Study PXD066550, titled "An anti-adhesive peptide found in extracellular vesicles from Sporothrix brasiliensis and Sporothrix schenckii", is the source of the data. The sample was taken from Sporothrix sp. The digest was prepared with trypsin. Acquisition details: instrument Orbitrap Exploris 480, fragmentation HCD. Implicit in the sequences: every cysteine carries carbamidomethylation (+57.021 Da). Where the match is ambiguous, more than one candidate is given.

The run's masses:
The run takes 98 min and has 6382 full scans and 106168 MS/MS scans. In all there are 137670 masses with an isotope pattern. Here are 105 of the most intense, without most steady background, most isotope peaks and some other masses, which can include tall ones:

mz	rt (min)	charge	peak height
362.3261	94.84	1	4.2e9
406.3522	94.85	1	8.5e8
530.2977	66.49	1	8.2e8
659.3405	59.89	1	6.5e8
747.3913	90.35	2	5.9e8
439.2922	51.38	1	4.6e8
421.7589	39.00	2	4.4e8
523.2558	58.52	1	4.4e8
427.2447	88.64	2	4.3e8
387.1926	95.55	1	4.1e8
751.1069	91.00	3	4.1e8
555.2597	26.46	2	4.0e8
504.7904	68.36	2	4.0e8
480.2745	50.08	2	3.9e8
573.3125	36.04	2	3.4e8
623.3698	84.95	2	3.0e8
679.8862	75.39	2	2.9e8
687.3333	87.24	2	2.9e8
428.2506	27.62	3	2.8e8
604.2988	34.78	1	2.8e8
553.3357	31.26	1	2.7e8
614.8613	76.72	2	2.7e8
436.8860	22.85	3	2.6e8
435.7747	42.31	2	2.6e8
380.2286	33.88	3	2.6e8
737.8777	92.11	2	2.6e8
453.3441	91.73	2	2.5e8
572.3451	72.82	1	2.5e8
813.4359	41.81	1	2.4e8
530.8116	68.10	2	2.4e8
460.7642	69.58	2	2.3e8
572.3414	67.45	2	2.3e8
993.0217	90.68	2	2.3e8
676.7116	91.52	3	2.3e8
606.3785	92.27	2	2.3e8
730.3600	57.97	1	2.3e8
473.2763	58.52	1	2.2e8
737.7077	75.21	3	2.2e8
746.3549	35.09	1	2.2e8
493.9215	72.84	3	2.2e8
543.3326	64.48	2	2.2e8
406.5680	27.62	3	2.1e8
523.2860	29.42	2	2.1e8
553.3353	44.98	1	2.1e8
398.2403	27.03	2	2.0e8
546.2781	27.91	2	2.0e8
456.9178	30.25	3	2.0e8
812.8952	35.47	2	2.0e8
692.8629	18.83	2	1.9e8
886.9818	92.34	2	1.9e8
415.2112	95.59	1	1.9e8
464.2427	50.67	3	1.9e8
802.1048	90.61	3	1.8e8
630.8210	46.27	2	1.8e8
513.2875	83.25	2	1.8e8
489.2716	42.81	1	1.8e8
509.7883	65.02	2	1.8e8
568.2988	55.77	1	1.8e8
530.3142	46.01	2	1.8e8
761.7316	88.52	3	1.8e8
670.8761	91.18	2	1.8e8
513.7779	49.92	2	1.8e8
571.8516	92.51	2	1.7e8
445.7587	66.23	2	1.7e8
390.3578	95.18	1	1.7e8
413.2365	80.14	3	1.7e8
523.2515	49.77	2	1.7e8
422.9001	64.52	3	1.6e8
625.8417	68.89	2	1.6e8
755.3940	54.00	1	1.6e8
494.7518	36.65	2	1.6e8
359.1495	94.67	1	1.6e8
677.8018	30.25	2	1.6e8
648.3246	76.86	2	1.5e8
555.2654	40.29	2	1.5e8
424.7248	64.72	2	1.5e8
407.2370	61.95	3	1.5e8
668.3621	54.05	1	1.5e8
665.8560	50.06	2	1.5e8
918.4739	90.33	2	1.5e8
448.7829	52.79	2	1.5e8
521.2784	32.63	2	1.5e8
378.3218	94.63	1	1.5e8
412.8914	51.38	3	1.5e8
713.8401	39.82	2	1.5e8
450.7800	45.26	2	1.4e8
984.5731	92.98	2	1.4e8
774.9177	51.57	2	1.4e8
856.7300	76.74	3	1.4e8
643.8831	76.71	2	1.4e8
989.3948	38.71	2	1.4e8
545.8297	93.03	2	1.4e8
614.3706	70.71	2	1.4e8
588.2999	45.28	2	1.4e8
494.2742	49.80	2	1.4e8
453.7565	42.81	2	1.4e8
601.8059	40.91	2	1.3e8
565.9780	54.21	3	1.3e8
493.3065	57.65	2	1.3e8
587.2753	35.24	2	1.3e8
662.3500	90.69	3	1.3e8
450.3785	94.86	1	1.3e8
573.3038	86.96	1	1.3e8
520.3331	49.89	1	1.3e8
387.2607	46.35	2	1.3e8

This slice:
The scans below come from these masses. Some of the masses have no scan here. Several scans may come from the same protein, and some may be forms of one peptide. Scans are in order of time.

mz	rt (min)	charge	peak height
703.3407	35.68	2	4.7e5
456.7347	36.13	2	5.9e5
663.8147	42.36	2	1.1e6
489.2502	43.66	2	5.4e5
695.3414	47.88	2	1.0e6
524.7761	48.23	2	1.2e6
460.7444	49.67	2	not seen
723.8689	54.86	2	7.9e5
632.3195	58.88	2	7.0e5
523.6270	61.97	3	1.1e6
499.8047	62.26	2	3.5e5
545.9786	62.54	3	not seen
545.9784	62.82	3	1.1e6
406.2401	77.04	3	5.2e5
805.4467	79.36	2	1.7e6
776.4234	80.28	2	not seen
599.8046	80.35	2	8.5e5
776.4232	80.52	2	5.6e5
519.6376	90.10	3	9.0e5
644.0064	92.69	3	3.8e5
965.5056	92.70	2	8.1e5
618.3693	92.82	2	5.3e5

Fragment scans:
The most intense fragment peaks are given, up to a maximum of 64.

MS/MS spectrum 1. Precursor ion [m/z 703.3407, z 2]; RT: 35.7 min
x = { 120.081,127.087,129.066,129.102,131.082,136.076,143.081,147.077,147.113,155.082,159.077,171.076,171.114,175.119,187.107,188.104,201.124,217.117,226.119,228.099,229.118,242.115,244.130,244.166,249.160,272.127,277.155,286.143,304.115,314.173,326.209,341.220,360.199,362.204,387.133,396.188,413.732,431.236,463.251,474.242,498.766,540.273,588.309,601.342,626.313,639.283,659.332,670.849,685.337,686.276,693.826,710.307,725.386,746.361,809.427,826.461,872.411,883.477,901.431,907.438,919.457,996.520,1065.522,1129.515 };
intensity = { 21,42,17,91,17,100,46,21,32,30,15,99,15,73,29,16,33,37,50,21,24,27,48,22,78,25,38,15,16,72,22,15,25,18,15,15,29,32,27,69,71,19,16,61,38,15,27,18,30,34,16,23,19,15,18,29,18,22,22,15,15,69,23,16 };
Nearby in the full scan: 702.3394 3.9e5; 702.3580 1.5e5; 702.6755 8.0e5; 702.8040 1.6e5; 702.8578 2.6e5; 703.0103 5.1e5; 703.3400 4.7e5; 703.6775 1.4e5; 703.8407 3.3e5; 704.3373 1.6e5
Top candidate: LYEQM[Oxidation]VYTNTK
Confidence: 0.99
Peaks accounted for:
136.076: immonium Y
129.102: y1-H2O
249.160: a2
626.313: y5
277.155: b2
147.113: y1
463.251: y4
1065.522: y9-CH4SO
725.386: y6
872.411: y7
362.204: y3
1129.515: y9

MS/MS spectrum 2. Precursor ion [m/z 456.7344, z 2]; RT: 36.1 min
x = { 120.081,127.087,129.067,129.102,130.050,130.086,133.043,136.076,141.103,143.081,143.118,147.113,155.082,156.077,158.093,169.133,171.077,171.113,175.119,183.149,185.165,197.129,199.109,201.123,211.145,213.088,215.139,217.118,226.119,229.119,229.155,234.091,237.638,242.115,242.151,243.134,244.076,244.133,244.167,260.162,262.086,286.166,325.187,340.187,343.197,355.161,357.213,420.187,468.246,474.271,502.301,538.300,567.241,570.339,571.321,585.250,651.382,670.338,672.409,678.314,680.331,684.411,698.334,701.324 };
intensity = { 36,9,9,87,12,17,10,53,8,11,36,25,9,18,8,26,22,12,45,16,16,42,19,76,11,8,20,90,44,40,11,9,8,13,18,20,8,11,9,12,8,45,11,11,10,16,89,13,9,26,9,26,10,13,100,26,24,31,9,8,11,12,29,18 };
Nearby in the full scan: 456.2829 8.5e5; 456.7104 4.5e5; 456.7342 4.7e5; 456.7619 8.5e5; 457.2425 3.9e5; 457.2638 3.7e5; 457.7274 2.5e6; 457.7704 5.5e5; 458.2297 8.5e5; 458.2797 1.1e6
Top candidate: CTIYLSR
Confidence: 0.35
Peaks accounted for:
136.076: immonium Y
175.119: y1
538.300: y4
651.382: y5
133.043: a1
234.091: a2
158.093: y1-NH3
244.076: b2-H2O
262.086: b2

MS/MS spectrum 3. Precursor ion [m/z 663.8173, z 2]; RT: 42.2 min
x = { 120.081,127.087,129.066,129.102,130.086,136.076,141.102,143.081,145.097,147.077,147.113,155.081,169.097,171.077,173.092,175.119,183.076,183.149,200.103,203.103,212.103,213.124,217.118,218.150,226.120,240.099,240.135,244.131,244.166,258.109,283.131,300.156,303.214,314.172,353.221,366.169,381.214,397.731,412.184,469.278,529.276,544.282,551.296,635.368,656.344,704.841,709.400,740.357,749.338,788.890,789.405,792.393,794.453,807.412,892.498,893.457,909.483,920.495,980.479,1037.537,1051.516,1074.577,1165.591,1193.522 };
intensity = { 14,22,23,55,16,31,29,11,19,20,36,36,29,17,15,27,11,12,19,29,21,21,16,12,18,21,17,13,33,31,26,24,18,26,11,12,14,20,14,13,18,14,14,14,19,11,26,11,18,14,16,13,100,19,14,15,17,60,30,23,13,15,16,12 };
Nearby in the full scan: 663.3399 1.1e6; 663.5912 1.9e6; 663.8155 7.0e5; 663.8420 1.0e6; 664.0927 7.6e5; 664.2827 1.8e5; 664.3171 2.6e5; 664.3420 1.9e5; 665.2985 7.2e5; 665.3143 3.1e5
Top candidate: SSTASTTFYYAK
Confidence: 0.99
Peaks accounted for:
129.102: y1-H2O
147.113: y1
136.076: immonium Y
258.109: b3-H2O
980.479: y8
147.077: a2
130.086: y1-NH3
893.457: y7
120.081: immonium F
544.282: y4
381.214: y3
792.393: y6
1051.516: y9
218.150: y2

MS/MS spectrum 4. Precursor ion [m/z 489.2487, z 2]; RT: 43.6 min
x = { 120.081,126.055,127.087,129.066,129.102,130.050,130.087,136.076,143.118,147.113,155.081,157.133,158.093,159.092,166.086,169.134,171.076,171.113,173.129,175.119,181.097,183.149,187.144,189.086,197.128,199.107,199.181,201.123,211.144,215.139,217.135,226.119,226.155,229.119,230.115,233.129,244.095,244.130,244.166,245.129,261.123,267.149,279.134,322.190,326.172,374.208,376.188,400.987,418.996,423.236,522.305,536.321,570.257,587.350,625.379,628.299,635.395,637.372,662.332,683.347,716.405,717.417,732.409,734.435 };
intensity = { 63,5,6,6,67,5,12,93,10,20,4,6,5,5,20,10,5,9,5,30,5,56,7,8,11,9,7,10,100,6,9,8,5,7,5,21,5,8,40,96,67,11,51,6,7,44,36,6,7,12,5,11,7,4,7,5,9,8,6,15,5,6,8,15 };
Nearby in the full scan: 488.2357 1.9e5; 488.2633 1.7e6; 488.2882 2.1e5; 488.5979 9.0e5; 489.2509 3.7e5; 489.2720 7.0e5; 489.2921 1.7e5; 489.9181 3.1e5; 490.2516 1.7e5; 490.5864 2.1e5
Top candidate: FFLEEHR
Confidence: 0.90
Peaks accounted for:
120.081: immonium F
175.119: y1
683.347: y5
267.149: a2
570.257: y4
158.093: y1-NH3

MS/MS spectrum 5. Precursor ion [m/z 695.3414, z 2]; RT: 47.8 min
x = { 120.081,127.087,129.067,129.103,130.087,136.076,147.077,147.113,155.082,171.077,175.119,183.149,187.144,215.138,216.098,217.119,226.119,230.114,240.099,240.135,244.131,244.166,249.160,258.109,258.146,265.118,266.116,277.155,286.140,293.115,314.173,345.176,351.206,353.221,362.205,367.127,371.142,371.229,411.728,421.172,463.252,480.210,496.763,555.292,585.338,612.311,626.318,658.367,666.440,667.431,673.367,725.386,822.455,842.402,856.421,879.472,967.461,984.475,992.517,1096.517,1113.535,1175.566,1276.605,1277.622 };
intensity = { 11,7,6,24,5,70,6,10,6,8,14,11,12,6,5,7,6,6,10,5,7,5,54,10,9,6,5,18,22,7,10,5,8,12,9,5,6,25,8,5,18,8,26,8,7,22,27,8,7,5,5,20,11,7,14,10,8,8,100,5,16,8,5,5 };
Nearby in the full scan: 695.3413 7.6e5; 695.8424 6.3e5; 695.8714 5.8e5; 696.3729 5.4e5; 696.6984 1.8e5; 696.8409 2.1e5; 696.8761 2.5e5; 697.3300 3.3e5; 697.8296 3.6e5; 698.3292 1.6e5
Compared with scan 1, this peptide measures about 16.00 Da lighter. Shared peaks include scan 1's b2, y1, y3, y4, y5 and y6. Moved by the same mass: scan 1's y7 to 856.421, y9 to 1113.535.
Top candidate: LYEQMVYTNTK
Confidence: 0.99
Peaks accounted for:
136.076: immonium Y
249.160: a2
626.318: y5
129.103: y1-H2O
725.386: y6
463.252: y4
277.155: b2
1113.535: y9
856.421: y7
147.113: y1
362.205: y3
480.210: int. YTNT
967.461: y8-NH3
984.475: y8
1096.517: y9-NH3
421.172: int. YEQ
130.087: y1-NH3
345.176: y3-NH3
1276.605: y10

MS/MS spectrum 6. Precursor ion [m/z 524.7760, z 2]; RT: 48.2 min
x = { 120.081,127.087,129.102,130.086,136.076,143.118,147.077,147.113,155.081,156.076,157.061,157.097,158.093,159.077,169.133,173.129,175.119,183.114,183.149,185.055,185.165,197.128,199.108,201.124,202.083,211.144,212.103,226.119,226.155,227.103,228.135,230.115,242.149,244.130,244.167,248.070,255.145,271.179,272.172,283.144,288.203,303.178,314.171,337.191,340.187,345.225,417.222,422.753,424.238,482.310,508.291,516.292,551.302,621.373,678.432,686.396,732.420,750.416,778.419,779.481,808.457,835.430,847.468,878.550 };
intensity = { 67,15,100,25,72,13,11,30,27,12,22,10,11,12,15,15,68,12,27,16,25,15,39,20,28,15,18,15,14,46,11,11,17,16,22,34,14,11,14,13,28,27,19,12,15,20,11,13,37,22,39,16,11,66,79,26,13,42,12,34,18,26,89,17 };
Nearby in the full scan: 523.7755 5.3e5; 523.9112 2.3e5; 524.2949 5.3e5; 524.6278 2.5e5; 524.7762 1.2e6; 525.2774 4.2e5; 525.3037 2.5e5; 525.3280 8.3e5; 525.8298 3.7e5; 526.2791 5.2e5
Top candidate: SNPELYGLR
Confidence: 0.99
Peaks accounted for:
847.468: y7
136.076: immonium Y
175.119: y1
621.373: y5
750.416: y6
508.291: y4
424.238: y7²⁺
202.083: b2
288.203: y2
345.225: y3
185.055: b2-NH3
340.187: int. PEL
271.179: y2-NH3
158.093: y1-NH3

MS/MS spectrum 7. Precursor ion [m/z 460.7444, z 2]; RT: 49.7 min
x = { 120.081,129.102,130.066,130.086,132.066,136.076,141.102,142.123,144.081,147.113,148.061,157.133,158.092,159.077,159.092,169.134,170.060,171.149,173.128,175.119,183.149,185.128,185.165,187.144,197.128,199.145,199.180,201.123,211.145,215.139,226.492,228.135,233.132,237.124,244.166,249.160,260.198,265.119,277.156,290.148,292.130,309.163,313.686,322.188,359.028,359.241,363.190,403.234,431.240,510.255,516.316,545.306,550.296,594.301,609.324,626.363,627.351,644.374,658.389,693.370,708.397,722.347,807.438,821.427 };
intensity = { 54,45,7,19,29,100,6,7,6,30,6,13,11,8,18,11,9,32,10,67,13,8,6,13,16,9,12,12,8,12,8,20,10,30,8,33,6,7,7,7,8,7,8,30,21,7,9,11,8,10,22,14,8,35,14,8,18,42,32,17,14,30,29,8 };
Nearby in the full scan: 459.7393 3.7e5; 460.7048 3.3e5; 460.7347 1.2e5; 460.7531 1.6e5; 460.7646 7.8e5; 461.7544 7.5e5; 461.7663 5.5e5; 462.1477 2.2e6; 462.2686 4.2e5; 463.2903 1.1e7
Top candidate: VVGDIDFR
Confidence: 0.98
Peaks accounted for:
175.119: y1
120.081: immonium F
171.149: a2
722.347: y6
322.188: y2
158.092: y1-NH3
199.145: b2
550.296: y4

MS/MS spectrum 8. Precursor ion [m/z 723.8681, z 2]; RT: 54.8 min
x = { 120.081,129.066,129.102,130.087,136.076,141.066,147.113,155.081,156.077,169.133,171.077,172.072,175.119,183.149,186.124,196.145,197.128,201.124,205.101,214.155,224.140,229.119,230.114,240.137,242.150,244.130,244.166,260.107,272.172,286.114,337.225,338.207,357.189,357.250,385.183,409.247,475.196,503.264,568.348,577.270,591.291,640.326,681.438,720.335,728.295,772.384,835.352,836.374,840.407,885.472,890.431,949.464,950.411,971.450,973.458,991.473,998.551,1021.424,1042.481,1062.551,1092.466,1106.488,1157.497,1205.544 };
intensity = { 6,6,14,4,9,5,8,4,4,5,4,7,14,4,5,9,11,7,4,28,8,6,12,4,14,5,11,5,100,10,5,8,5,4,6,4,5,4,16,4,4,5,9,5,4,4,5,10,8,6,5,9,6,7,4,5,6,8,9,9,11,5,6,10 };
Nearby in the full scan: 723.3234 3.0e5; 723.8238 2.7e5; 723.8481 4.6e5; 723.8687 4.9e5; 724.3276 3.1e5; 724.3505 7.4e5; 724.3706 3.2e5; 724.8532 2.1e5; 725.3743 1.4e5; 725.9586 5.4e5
Top candidate: GNNVILADEM[Oxidation]GLGK
Confidence: 0.90
Peaks accounted for:
129.102: y1-H2O
286.114: b3
836.374: y8
949.464: y9
1062.551: y10
147.113: y1
172.072: b2
998.551: y10-CH4SO
385.183: b4
885.472: y9-CH4SO
186.124: y2-H2O
357.189: a4
130.087: y1-NH3
772.384: y8-CH4SO

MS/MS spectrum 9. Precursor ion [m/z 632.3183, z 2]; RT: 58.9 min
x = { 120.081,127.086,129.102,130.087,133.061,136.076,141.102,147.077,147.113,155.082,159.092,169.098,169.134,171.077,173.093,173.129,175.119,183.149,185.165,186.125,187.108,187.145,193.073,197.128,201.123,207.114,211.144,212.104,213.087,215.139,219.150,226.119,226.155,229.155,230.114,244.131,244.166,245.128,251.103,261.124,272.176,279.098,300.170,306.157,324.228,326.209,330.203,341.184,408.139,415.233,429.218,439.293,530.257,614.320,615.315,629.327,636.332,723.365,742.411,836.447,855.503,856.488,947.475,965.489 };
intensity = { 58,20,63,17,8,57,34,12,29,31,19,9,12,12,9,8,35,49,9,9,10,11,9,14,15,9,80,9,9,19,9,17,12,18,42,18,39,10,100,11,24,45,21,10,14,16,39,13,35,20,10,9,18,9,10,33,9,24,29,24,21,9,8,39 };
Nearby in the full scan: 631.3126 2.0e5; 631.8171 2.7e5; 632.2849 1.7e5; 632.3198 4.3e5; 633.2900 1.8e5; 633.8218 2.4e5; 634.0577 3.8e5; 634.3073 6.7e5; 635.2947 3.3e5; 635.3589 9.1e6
Top candidate: DYELLVDGNPK with an M+1 precursor
Confidence: 0.99
Peaks accounted for:
251.103: a2
129.102: y1-H2O
136.076: immonium Y
279.098: b2
244.166: y2
408.139: b3
629.327: y6
147.113: y1
742.411: y7
855.503: y8
415.233: y4
530.257: y5
130.087: y1-NH3
341.184: y3-NH3
226.155: y2-H2O
306.157: y6-H2O²⁺

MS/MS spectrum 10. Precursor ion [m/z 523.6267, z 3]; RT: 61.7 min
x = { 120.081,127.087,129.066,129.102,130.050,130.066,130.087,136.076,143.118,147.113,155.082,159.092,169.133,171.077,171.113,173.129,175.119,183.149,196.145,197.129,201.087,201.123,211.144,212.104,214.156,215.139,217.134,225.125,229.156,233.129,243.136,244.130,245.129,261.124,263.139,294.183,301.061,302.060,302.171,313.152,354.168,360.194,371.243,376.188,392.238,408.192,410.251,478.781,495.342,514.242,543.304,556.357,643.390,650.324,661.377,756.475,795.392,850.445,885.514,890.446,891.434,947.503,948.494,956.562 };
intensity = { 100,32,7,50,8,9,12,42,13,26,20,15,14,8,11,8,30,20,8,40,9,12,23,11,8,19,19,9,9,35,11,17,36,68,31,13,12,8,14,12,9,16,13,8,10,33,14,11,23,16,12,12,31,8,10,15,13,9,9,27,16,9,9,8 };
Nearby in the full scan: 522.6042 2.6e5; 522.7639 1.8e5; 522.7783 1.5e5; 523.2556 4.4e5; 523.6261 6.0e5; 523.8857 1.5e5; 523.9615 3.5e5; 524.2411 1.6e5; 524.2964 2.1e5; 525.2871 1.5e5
Top candidate: QLELEAELSGKPVR
Confidence: 0.99
Peaks accounted for:
643.390: y6
175.119: y1
756.475: y7
795.392: b7-H2O
371.243: y3
543.304: y10²⁺
556.357: y5
478.781: y9²⁺
885.514: y8
354.168: b3-NH3
225.125: b2-NH3
214.156: a2
956.562: y9

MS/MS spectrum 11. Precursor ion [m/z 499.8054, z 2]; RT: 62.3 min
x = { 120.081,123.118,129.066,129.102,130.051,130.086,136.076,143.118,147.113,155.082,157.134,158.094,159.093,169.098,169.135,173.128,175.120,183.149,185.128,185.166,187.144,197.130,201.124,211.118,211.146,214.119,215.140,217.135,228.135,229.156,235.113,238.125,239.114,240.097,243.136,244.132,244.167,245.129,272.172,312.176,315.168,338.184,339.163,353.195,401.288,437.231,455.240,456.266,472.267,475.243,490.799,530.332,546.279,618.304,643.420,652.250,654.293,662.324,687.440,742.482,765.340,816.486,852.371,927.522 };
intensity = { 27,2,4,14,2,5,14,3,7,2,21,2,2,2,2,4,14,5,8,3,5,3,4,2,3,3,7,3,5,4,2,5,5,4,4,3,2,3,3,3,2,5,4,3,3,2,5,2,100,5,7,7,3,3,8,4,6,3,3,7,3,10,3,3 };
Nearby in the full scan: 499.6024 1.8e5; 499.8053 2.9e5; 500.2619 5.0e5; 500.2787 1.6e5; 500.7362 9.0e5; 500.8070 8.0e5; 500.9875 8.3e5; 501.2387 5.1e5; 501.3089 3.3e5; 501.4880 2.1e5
Top candidate: QQVIELLR
Confidence: 0.50
Runners-up: QQVLELLR 0.50
Leucine and isoleucine cannot be told apart here.
Peaks accounted for (top candidate):
175.120: y1
643.420: y5
742.482: y6
490.799: prec-H2O²⁺
530.332: y4
239.114: b2-H2O
338.184: b3-H2O
240.097: b2-NH3
339.163: b3-NH3
401.288: y3
158.094: y1-NH3

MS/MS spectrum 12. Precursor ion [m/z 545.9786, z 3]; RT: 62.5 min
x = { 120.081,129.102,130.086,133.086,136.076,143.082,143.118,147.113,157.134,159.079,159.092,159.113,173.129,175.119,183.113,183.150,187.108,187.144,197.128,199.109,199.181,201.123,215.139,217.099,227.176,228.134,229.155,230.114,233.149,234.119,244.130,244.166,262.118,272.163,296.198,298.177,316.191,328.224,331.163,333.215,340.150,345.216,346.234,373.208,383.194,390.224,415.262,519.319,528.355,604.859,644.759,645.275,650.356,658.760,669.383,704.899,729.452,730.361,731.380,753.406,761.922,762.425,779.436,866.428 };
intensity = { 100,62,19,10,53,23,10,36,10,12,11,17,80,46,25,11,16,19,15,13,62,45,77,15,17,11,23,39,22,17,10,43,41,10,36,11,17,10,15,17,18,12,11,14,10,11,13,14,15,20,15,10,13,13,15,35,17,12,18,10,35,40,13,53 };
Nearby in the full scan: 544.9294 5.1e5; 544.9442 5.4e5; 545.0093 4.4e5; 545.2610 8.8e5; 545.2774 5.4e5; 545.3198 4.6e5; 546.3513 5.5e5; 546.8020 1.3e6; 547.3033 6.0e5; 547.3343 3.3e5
Top candidate: INAETIVERPPQLR
Confidence: 0.90
Peaks accounted for:
175.119: y1
762.425: y13²⁺ isotope
704.899: y12²⁺
761.922: y13²⁺
604.859: y10²⁺
669.383: y11²⁺
228.134: b2
753.406: y13-NH3²⁺

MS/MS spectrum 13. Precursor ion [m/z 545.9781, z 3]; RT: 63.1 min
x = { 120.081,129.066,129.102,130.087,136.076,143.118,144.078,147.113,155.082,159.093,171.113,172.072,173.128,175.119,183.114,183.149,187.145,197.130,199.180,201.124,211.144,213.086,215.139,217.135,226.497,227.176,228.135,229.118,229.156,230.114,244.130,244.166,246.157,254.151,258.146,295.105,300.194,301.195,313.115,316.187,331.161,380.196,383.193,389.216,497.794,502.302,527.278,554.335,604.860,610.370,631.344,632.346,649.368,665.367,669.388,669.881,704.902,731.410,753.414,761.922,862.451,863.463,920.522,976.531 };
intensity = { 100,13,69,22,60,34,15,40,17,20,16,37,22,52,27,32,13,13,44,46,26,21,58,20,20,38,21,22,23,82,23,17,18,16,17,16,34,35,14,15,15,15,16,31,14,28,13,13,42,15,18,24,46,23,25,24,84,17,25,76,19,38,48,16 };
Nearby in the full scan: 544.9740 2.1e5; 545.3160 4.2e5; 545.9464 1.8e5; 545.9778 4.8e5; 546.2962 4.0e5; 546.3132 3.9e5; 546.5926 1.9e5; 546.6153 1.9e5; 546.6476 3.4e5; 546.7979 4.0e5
The same precursor as scan 12. Shared peaks include that scan's b2, y1, y10²⁺, y11²⁺, y12²⁺ and y13²⁺.
Top candidate: INAETIVERPPQLR
Confidence: 0.99
Peaks accounted for:
704.902: y12²⁺
761.922: y13²⁺
175.119: y1
604.860: y10²⁺
669.388: y11²⁺
753.414: y13-NH3²⁺
228.135: b2
731.410: b13²⁺
610.370: y5
497.794: y8²⁺
554.335: y9²⁺

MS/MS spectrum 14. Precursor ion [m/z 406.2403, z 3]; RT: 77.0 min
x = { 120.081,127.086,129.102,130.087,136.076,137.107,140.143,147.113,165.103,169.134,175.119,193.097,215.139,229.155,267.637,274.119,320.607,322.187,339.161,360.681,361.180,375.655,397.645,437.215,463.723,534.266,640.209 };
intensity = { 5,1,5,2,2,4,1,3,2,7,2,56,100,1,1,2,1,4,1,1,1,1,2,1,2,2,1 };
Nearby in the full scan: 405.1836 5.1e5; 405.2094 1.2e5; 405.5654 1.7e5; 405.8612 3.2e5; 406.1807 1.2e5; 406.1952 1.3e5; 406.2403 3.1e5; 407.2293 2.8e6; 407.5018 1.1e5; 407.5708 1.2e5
Top candidate: KLQLSLPDFR
Confidence: 0.65
Peaks accounted for:
120.081: immonium F
322.187: y2
175.119: y1
534.266: y4
267.637: y4²⁺
437.215: y3

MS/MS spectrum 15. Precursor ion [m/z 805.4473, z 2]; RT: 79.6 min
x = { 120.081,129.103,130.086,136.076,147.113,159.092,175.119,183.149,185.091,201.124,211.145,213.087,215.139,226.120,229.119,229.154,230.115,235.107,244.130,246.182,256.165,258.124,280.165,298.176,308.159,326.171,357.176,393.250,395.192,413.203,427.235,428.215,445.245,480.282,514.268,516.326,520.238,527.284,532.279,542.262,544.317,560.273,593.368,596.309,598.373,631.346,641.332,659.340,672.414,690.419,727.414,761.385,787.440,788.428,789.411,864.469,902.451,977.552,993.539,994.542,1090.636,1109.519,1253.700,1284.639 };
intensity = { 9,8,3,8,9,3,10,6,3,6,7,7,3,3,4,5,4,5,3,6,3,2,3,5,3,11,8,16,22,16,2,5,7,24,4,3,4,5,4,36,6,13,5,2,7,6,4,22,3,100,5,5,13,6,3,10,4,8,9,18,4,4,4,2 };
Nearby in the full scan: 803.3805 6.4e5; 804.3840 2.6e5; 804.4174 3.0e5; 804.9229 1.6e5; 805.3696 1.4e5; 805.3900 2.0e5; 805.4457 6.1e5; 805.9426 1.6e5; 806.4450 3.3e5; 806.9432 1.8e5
Top candidate: DIQYLLHEPLVNR
Confidence: 0.80
Peaks accounted for:
864.469: y7
175.119: y1
136.076: immonium Y
357.176: b3
977.552: y8
598.373: y5
201.124: a2
727.414: y6
229.119: b2
1253.700: y10
520.238: b4
1090.636: y9

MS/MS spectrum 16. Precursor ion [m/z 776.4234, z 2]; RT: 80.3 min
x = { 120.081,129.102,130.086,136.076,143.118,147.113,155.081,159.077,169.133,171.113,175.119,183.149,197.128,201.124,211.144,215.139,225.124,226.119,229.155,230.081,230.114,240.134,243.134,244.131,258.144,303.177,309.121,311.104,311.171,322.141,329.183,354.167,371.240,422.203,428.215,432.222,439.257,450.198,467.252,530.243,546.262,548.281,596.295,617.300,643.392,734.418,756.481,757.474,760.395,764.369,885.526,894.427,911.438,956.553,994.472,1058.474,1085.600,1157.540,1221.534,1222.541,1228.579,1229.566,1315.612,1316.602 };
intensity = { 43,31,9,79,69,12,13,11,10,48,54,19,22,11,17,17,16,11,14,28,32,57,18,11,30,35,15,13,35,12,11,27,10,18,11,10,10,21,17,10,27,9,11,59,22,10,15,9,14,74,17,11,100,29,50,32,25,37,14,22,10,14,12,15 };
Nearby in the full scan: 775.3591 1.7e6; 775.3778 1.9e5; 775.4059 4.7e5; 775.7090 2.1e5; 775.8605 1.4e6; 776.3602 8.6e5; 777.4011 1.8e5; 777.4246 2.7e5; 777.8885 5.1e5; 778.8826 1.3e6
Against scan 10, the neutral mass is about 17.03 Da lighter. The peaks in common include that scan's y1, y3, y6, y7, y8 and y9.
Top candidate: [Gln->pyro-Glu]-QLELEAELSGKPVR
Confidence: 0.99
Peaks accounted for:
175.119: y1
956.553: y9
354.167: b3
1085.600: y10
643.392: y6
197.128: a2
467.252: b4
885.526: y8
225.124: b2
756.481: y7
596.295: b5
371.240: y3
439.257: a4
Probably mixed in: GLSAYM[Oxidation]FFANEQR (2+, m/z 775.36): b2 171.113, b3 258.144, y2 303.177, b4 329.183, y3 432.222, y4 546.262, y5 617.300, y6 764.369, y7 911.438, y8 1058.474, y9 1221.534

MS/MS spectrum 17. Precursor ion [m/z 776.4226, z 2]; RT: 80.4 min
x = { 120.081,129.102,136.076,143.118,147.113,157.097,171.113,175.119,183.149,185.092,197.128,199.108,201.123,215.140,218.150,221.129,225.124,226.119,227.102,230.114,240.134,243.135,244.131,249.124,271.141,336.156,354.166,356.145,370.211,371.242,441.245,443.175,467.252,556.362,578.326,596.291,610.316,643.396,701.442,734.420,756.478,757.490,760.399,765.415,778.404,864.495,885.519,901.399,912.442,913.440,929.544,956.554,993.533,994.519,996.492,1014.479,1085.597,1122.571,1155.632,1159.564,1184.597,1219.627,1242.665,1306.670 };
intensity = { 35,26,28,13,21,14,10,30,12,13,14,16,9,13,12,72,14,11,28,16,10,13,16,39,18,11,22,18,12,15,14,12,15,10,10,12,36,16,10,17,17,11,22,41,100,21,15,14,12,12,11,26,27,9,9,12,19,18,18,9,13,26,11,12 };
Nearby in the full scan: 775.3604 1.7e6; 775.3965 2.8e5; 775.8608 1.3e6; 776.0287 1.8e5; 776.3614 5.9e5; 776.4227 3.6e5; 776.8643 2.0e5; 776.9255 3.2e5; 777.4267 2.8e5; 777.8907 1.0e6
The same precursor as scan 16 and at about the same time. The peaks in common include that scan's b5, y1, y3, y6, y7, y8, y9 and y10.
Top candidate: [Gln->pyro-Glu]-QLELEAELSGKPVR
Confidence: 0.99
Peaks accounted for:
175.119: y1
956.554: y9
354.166: b3
1085.597: y10
756.478: y7
643.396: y6
467.252: b4
371.242: y3
885.519: y8
197.128: a2
225.124: b2
596.291: b5
370.211: int. SGKP
336.156: b3-H2O
556.362: y5
996.492: b9

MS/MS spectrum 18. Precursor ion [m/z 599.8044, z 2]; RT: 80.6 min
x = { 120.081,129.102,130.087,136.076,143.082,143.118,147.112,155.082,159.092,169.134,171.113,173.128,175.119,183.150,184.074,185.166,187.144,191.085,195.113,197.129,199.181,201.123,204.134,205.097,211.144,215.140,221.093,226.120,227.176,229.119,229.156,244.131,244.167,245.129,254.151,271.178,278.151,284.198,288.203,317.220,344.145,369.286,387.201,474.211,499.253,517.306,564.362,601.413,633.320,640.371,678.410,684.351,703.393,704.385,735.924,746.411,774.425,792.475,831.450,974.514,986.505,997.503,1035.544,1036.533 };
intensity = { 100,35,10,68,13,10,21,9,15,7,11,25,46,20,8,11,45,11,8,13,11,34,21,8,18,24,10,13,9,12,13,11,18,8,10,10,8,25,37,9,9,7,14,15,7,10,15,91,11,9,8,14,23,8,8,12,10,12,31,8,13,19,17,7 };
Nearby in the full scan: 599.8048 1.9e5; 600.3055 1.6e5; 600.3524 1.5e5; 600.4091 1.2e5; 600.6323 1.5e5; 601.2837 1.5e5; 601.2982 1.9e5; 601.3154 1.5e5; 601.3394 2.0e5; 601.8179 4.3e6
Top candidate: YGFGAWTQIR
Confidence: 0.99
Peaks accounted for:
120.081: immonium F
136.076: immonium Y
175.119: y1
288.203: y2
831.450: y7
703.393: y5
1035.544: y9
159.092: immonium W
774.425: y6
221.093: b2
517.306: y4
271.178: y2-NH3

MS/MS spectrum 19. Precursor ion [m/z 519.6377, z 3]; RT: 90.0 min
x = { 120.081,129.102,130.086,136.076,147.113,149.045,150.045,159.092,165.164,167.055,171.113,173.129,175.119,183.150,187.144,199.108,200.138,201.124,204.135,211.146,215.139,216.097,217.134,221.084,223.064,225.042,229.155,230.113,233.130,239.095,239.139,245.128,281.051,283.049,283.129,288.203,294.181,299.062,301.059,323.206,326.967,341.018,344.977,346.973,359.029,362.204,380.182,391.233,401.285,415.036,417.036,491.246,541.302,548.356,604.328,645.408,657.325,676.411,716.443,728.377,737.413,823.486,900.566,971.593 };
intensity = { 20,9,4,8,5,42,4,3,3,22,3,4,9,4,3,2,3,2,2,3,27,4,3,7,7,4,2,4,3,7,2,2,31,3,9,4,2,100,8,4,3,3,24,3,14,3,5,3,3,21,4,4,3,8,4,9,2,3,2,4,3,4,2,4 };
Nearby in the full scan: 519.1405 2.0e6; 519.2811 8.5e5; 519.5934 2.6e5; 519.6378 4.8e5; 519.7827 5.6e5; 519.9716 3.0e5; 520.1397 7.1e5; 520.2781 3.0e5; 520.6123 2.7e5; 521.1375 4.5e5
Top candidate: LTSFHAAIAPFILR
Confidence: 0.99
Peaks accounted for:
215.139: b2
120.081: immonium F
175.119: y1
645.408: y5
548.356: y4
728.377: b7
288.203: y2
971.593: y9
323.206: y5²⁺
401.285: y3
187.144: a2
900.566: y8
716.443: y6
657.325: b6

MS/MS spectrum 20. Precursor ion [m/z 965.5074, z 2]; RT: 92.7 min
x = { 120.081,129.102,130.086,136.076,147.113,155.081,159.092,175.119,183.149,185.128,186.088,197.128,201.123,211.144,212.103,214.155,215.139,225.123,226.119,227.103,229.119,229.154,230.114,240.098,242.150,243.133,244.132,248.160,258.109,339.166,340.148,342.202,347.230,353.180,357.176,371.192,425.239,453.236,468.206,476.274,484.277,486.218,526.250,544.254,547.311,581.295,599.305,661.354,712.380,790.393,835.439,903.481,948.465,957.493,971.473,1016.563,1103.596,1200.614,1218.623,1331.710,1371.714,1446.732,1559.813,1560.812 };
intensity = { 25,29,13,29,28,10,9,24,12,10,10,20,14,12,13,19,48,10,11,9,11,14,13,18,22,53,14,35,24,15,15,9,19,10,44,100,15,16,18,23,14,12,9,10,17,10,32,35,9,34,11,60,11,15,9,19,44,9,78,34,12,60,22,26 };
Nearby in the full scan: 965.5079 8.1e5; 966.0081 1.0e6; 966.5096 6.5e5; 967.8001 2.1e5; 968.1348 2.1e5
Top candidate: LEQLDIDSILENAEVTK
Confidence: 0.99
Peaks accounted for:
371.192: b3
1218.623: y11
1446.732: y13
903.481: y8
243.133: b2
215.139: a2
1103.596: y10
357.176: int. QLD
248.160: y2
661.354: y6
1331.710: y12
790.393: y7
599.305: b5
129.102: y1-H2O
147.113: y1
1560.812: y14 isotope
258.109: int. EQ
476.274: y4
1559.813: y14
242.150: int. QL
214.155: int. QL-CO
1016.563: y9
347.230: y3
240.098: int. EQ-H2O
547.311: y5
201.123: int. SI
484.277: b4
230.114: int. EQ-CO
130.086: y1-NH3
486.218: int. EQLD
835.439: y15-H2O²⁺
229.119: int. LD
353.180: b3-H2O
186.088: int. NA
581.295: b5-H2O
225.123: b2-H2O
712.380: b6
342.202: int. LDI
1200.614: y11-H2O

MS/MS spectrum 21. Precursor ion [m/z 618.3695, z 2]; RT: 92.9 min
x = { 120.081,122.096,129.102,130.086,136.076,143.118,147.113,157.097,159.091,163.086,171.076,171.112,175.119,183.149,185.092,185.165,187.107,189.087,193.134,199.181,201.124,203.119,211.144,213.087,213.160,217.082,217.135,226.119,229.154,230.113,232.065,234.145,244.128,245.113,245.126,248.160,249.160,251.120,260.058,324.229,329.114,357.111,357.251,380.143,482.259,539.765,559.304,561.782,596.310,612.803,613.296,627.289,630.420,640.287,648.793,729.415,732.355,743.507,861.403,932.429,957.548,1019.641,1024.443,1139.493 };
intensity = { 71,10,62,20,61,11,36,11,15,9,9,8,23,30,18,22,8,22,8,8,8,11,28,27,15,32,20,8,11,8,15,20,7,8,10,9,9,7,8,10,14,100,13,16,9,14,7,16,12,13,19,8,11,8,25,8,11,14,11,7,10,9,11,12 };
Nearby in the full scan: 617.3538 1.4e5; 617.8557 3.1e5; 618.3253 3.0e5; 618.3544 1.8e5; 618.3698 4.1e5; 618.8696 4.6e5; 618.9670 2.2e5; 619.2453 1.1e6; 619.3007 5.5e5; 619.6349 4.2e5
Top candidate: SEYLLSVLLAK
Confidence: 0.99
Peaks accounted for:
129.102: y1-H2O
136.076: immonium Y
147.113: y1
217.082: b2
189.087: a2
130.086: y1-NH3
380.143: b3
743.507: y7
630.420: y6
1019.641: y9
201.124: y2-NH3

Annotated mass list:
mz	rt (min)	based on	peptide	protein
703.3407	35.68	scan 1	LYEQM[Oxidation]VYTNTK	NOP7
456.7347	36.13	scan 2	CTIYLSR (only a guess)	NOP7, if the peptide is right
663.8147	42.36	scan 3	SSTASTTFYYAK	a variant or close relative of NOP7
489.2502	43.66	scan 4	FFLEEHR	hrp3
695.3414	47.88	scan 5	LYEQMVYTNTK	NOP7
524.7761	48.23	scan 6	SNPELYGLR	hrp3
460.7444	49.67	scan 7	VVGDIDFR	NOP7
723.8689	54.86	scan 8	GNNVILADEM[Oxidation]GLGK	hrp3
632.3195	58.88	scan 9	DYELLVDGNPK with an M+1 precursor	hrp3
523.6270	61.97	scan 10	QLELEAELSGKPVR	NOP7
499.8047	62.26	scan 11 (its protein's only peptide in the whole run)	QQVIELLR (I or L uncertain)	SPT3 (rests on one peptide)
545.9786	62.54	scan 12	INAETIVERPPQLR	hrp3
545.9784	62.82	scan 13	INAETIVERPPQLR	hrp3
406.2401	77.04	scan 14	KLQLSLPDFR (uncertain)	NOP7, if the peptide is right
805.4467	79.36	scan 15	DIQYLLHEPLVNR (uncertain)	NOP7, if the peptide is right
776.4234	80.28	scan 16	[Gln->pyro-Glu]-QLELEAELSGKPVR	NOP7
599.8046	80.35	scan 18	YGFGAWTQIR	hrp3
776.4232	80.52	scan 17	[Gln->pyro-Glu]-QLELEAELSGKPVR	NOP7
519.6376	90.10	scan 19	LTSFHAAIAPFILR	hrp3
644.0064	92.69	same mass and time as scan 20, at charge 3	LEQLDIDSILENAEVTK	hrp3
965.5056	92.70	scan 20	LEQLDIDSILENAEVTK	hrp3
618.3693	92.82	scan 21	SEYLLSVLLAK	hrp3

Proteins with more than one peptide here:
- Scans 1, 3, 5, 7, 10, 16 and 17: 4 peptides of Pescadillo homolog (NOP7, A0ABP0D2X6, Sporothrix epigloea) or of its close relatives. Scans 2, 14 and 15 may belong here too.
- Scans 4, 6, 8, 9, 12, 13, 18, 19, 20 and 21: 9 peptides of ATP-dependent DNA helicase Hrp3 (hrp3, A0ABP0BST5, Sporothrix eucalyptigena). These scans cover residues 163-171, 493-506, 567-577, 693-706, 1002-1018, 1226-1239, 1284-1293, 1304-1310 and 1337-1347 of its 1812 residues.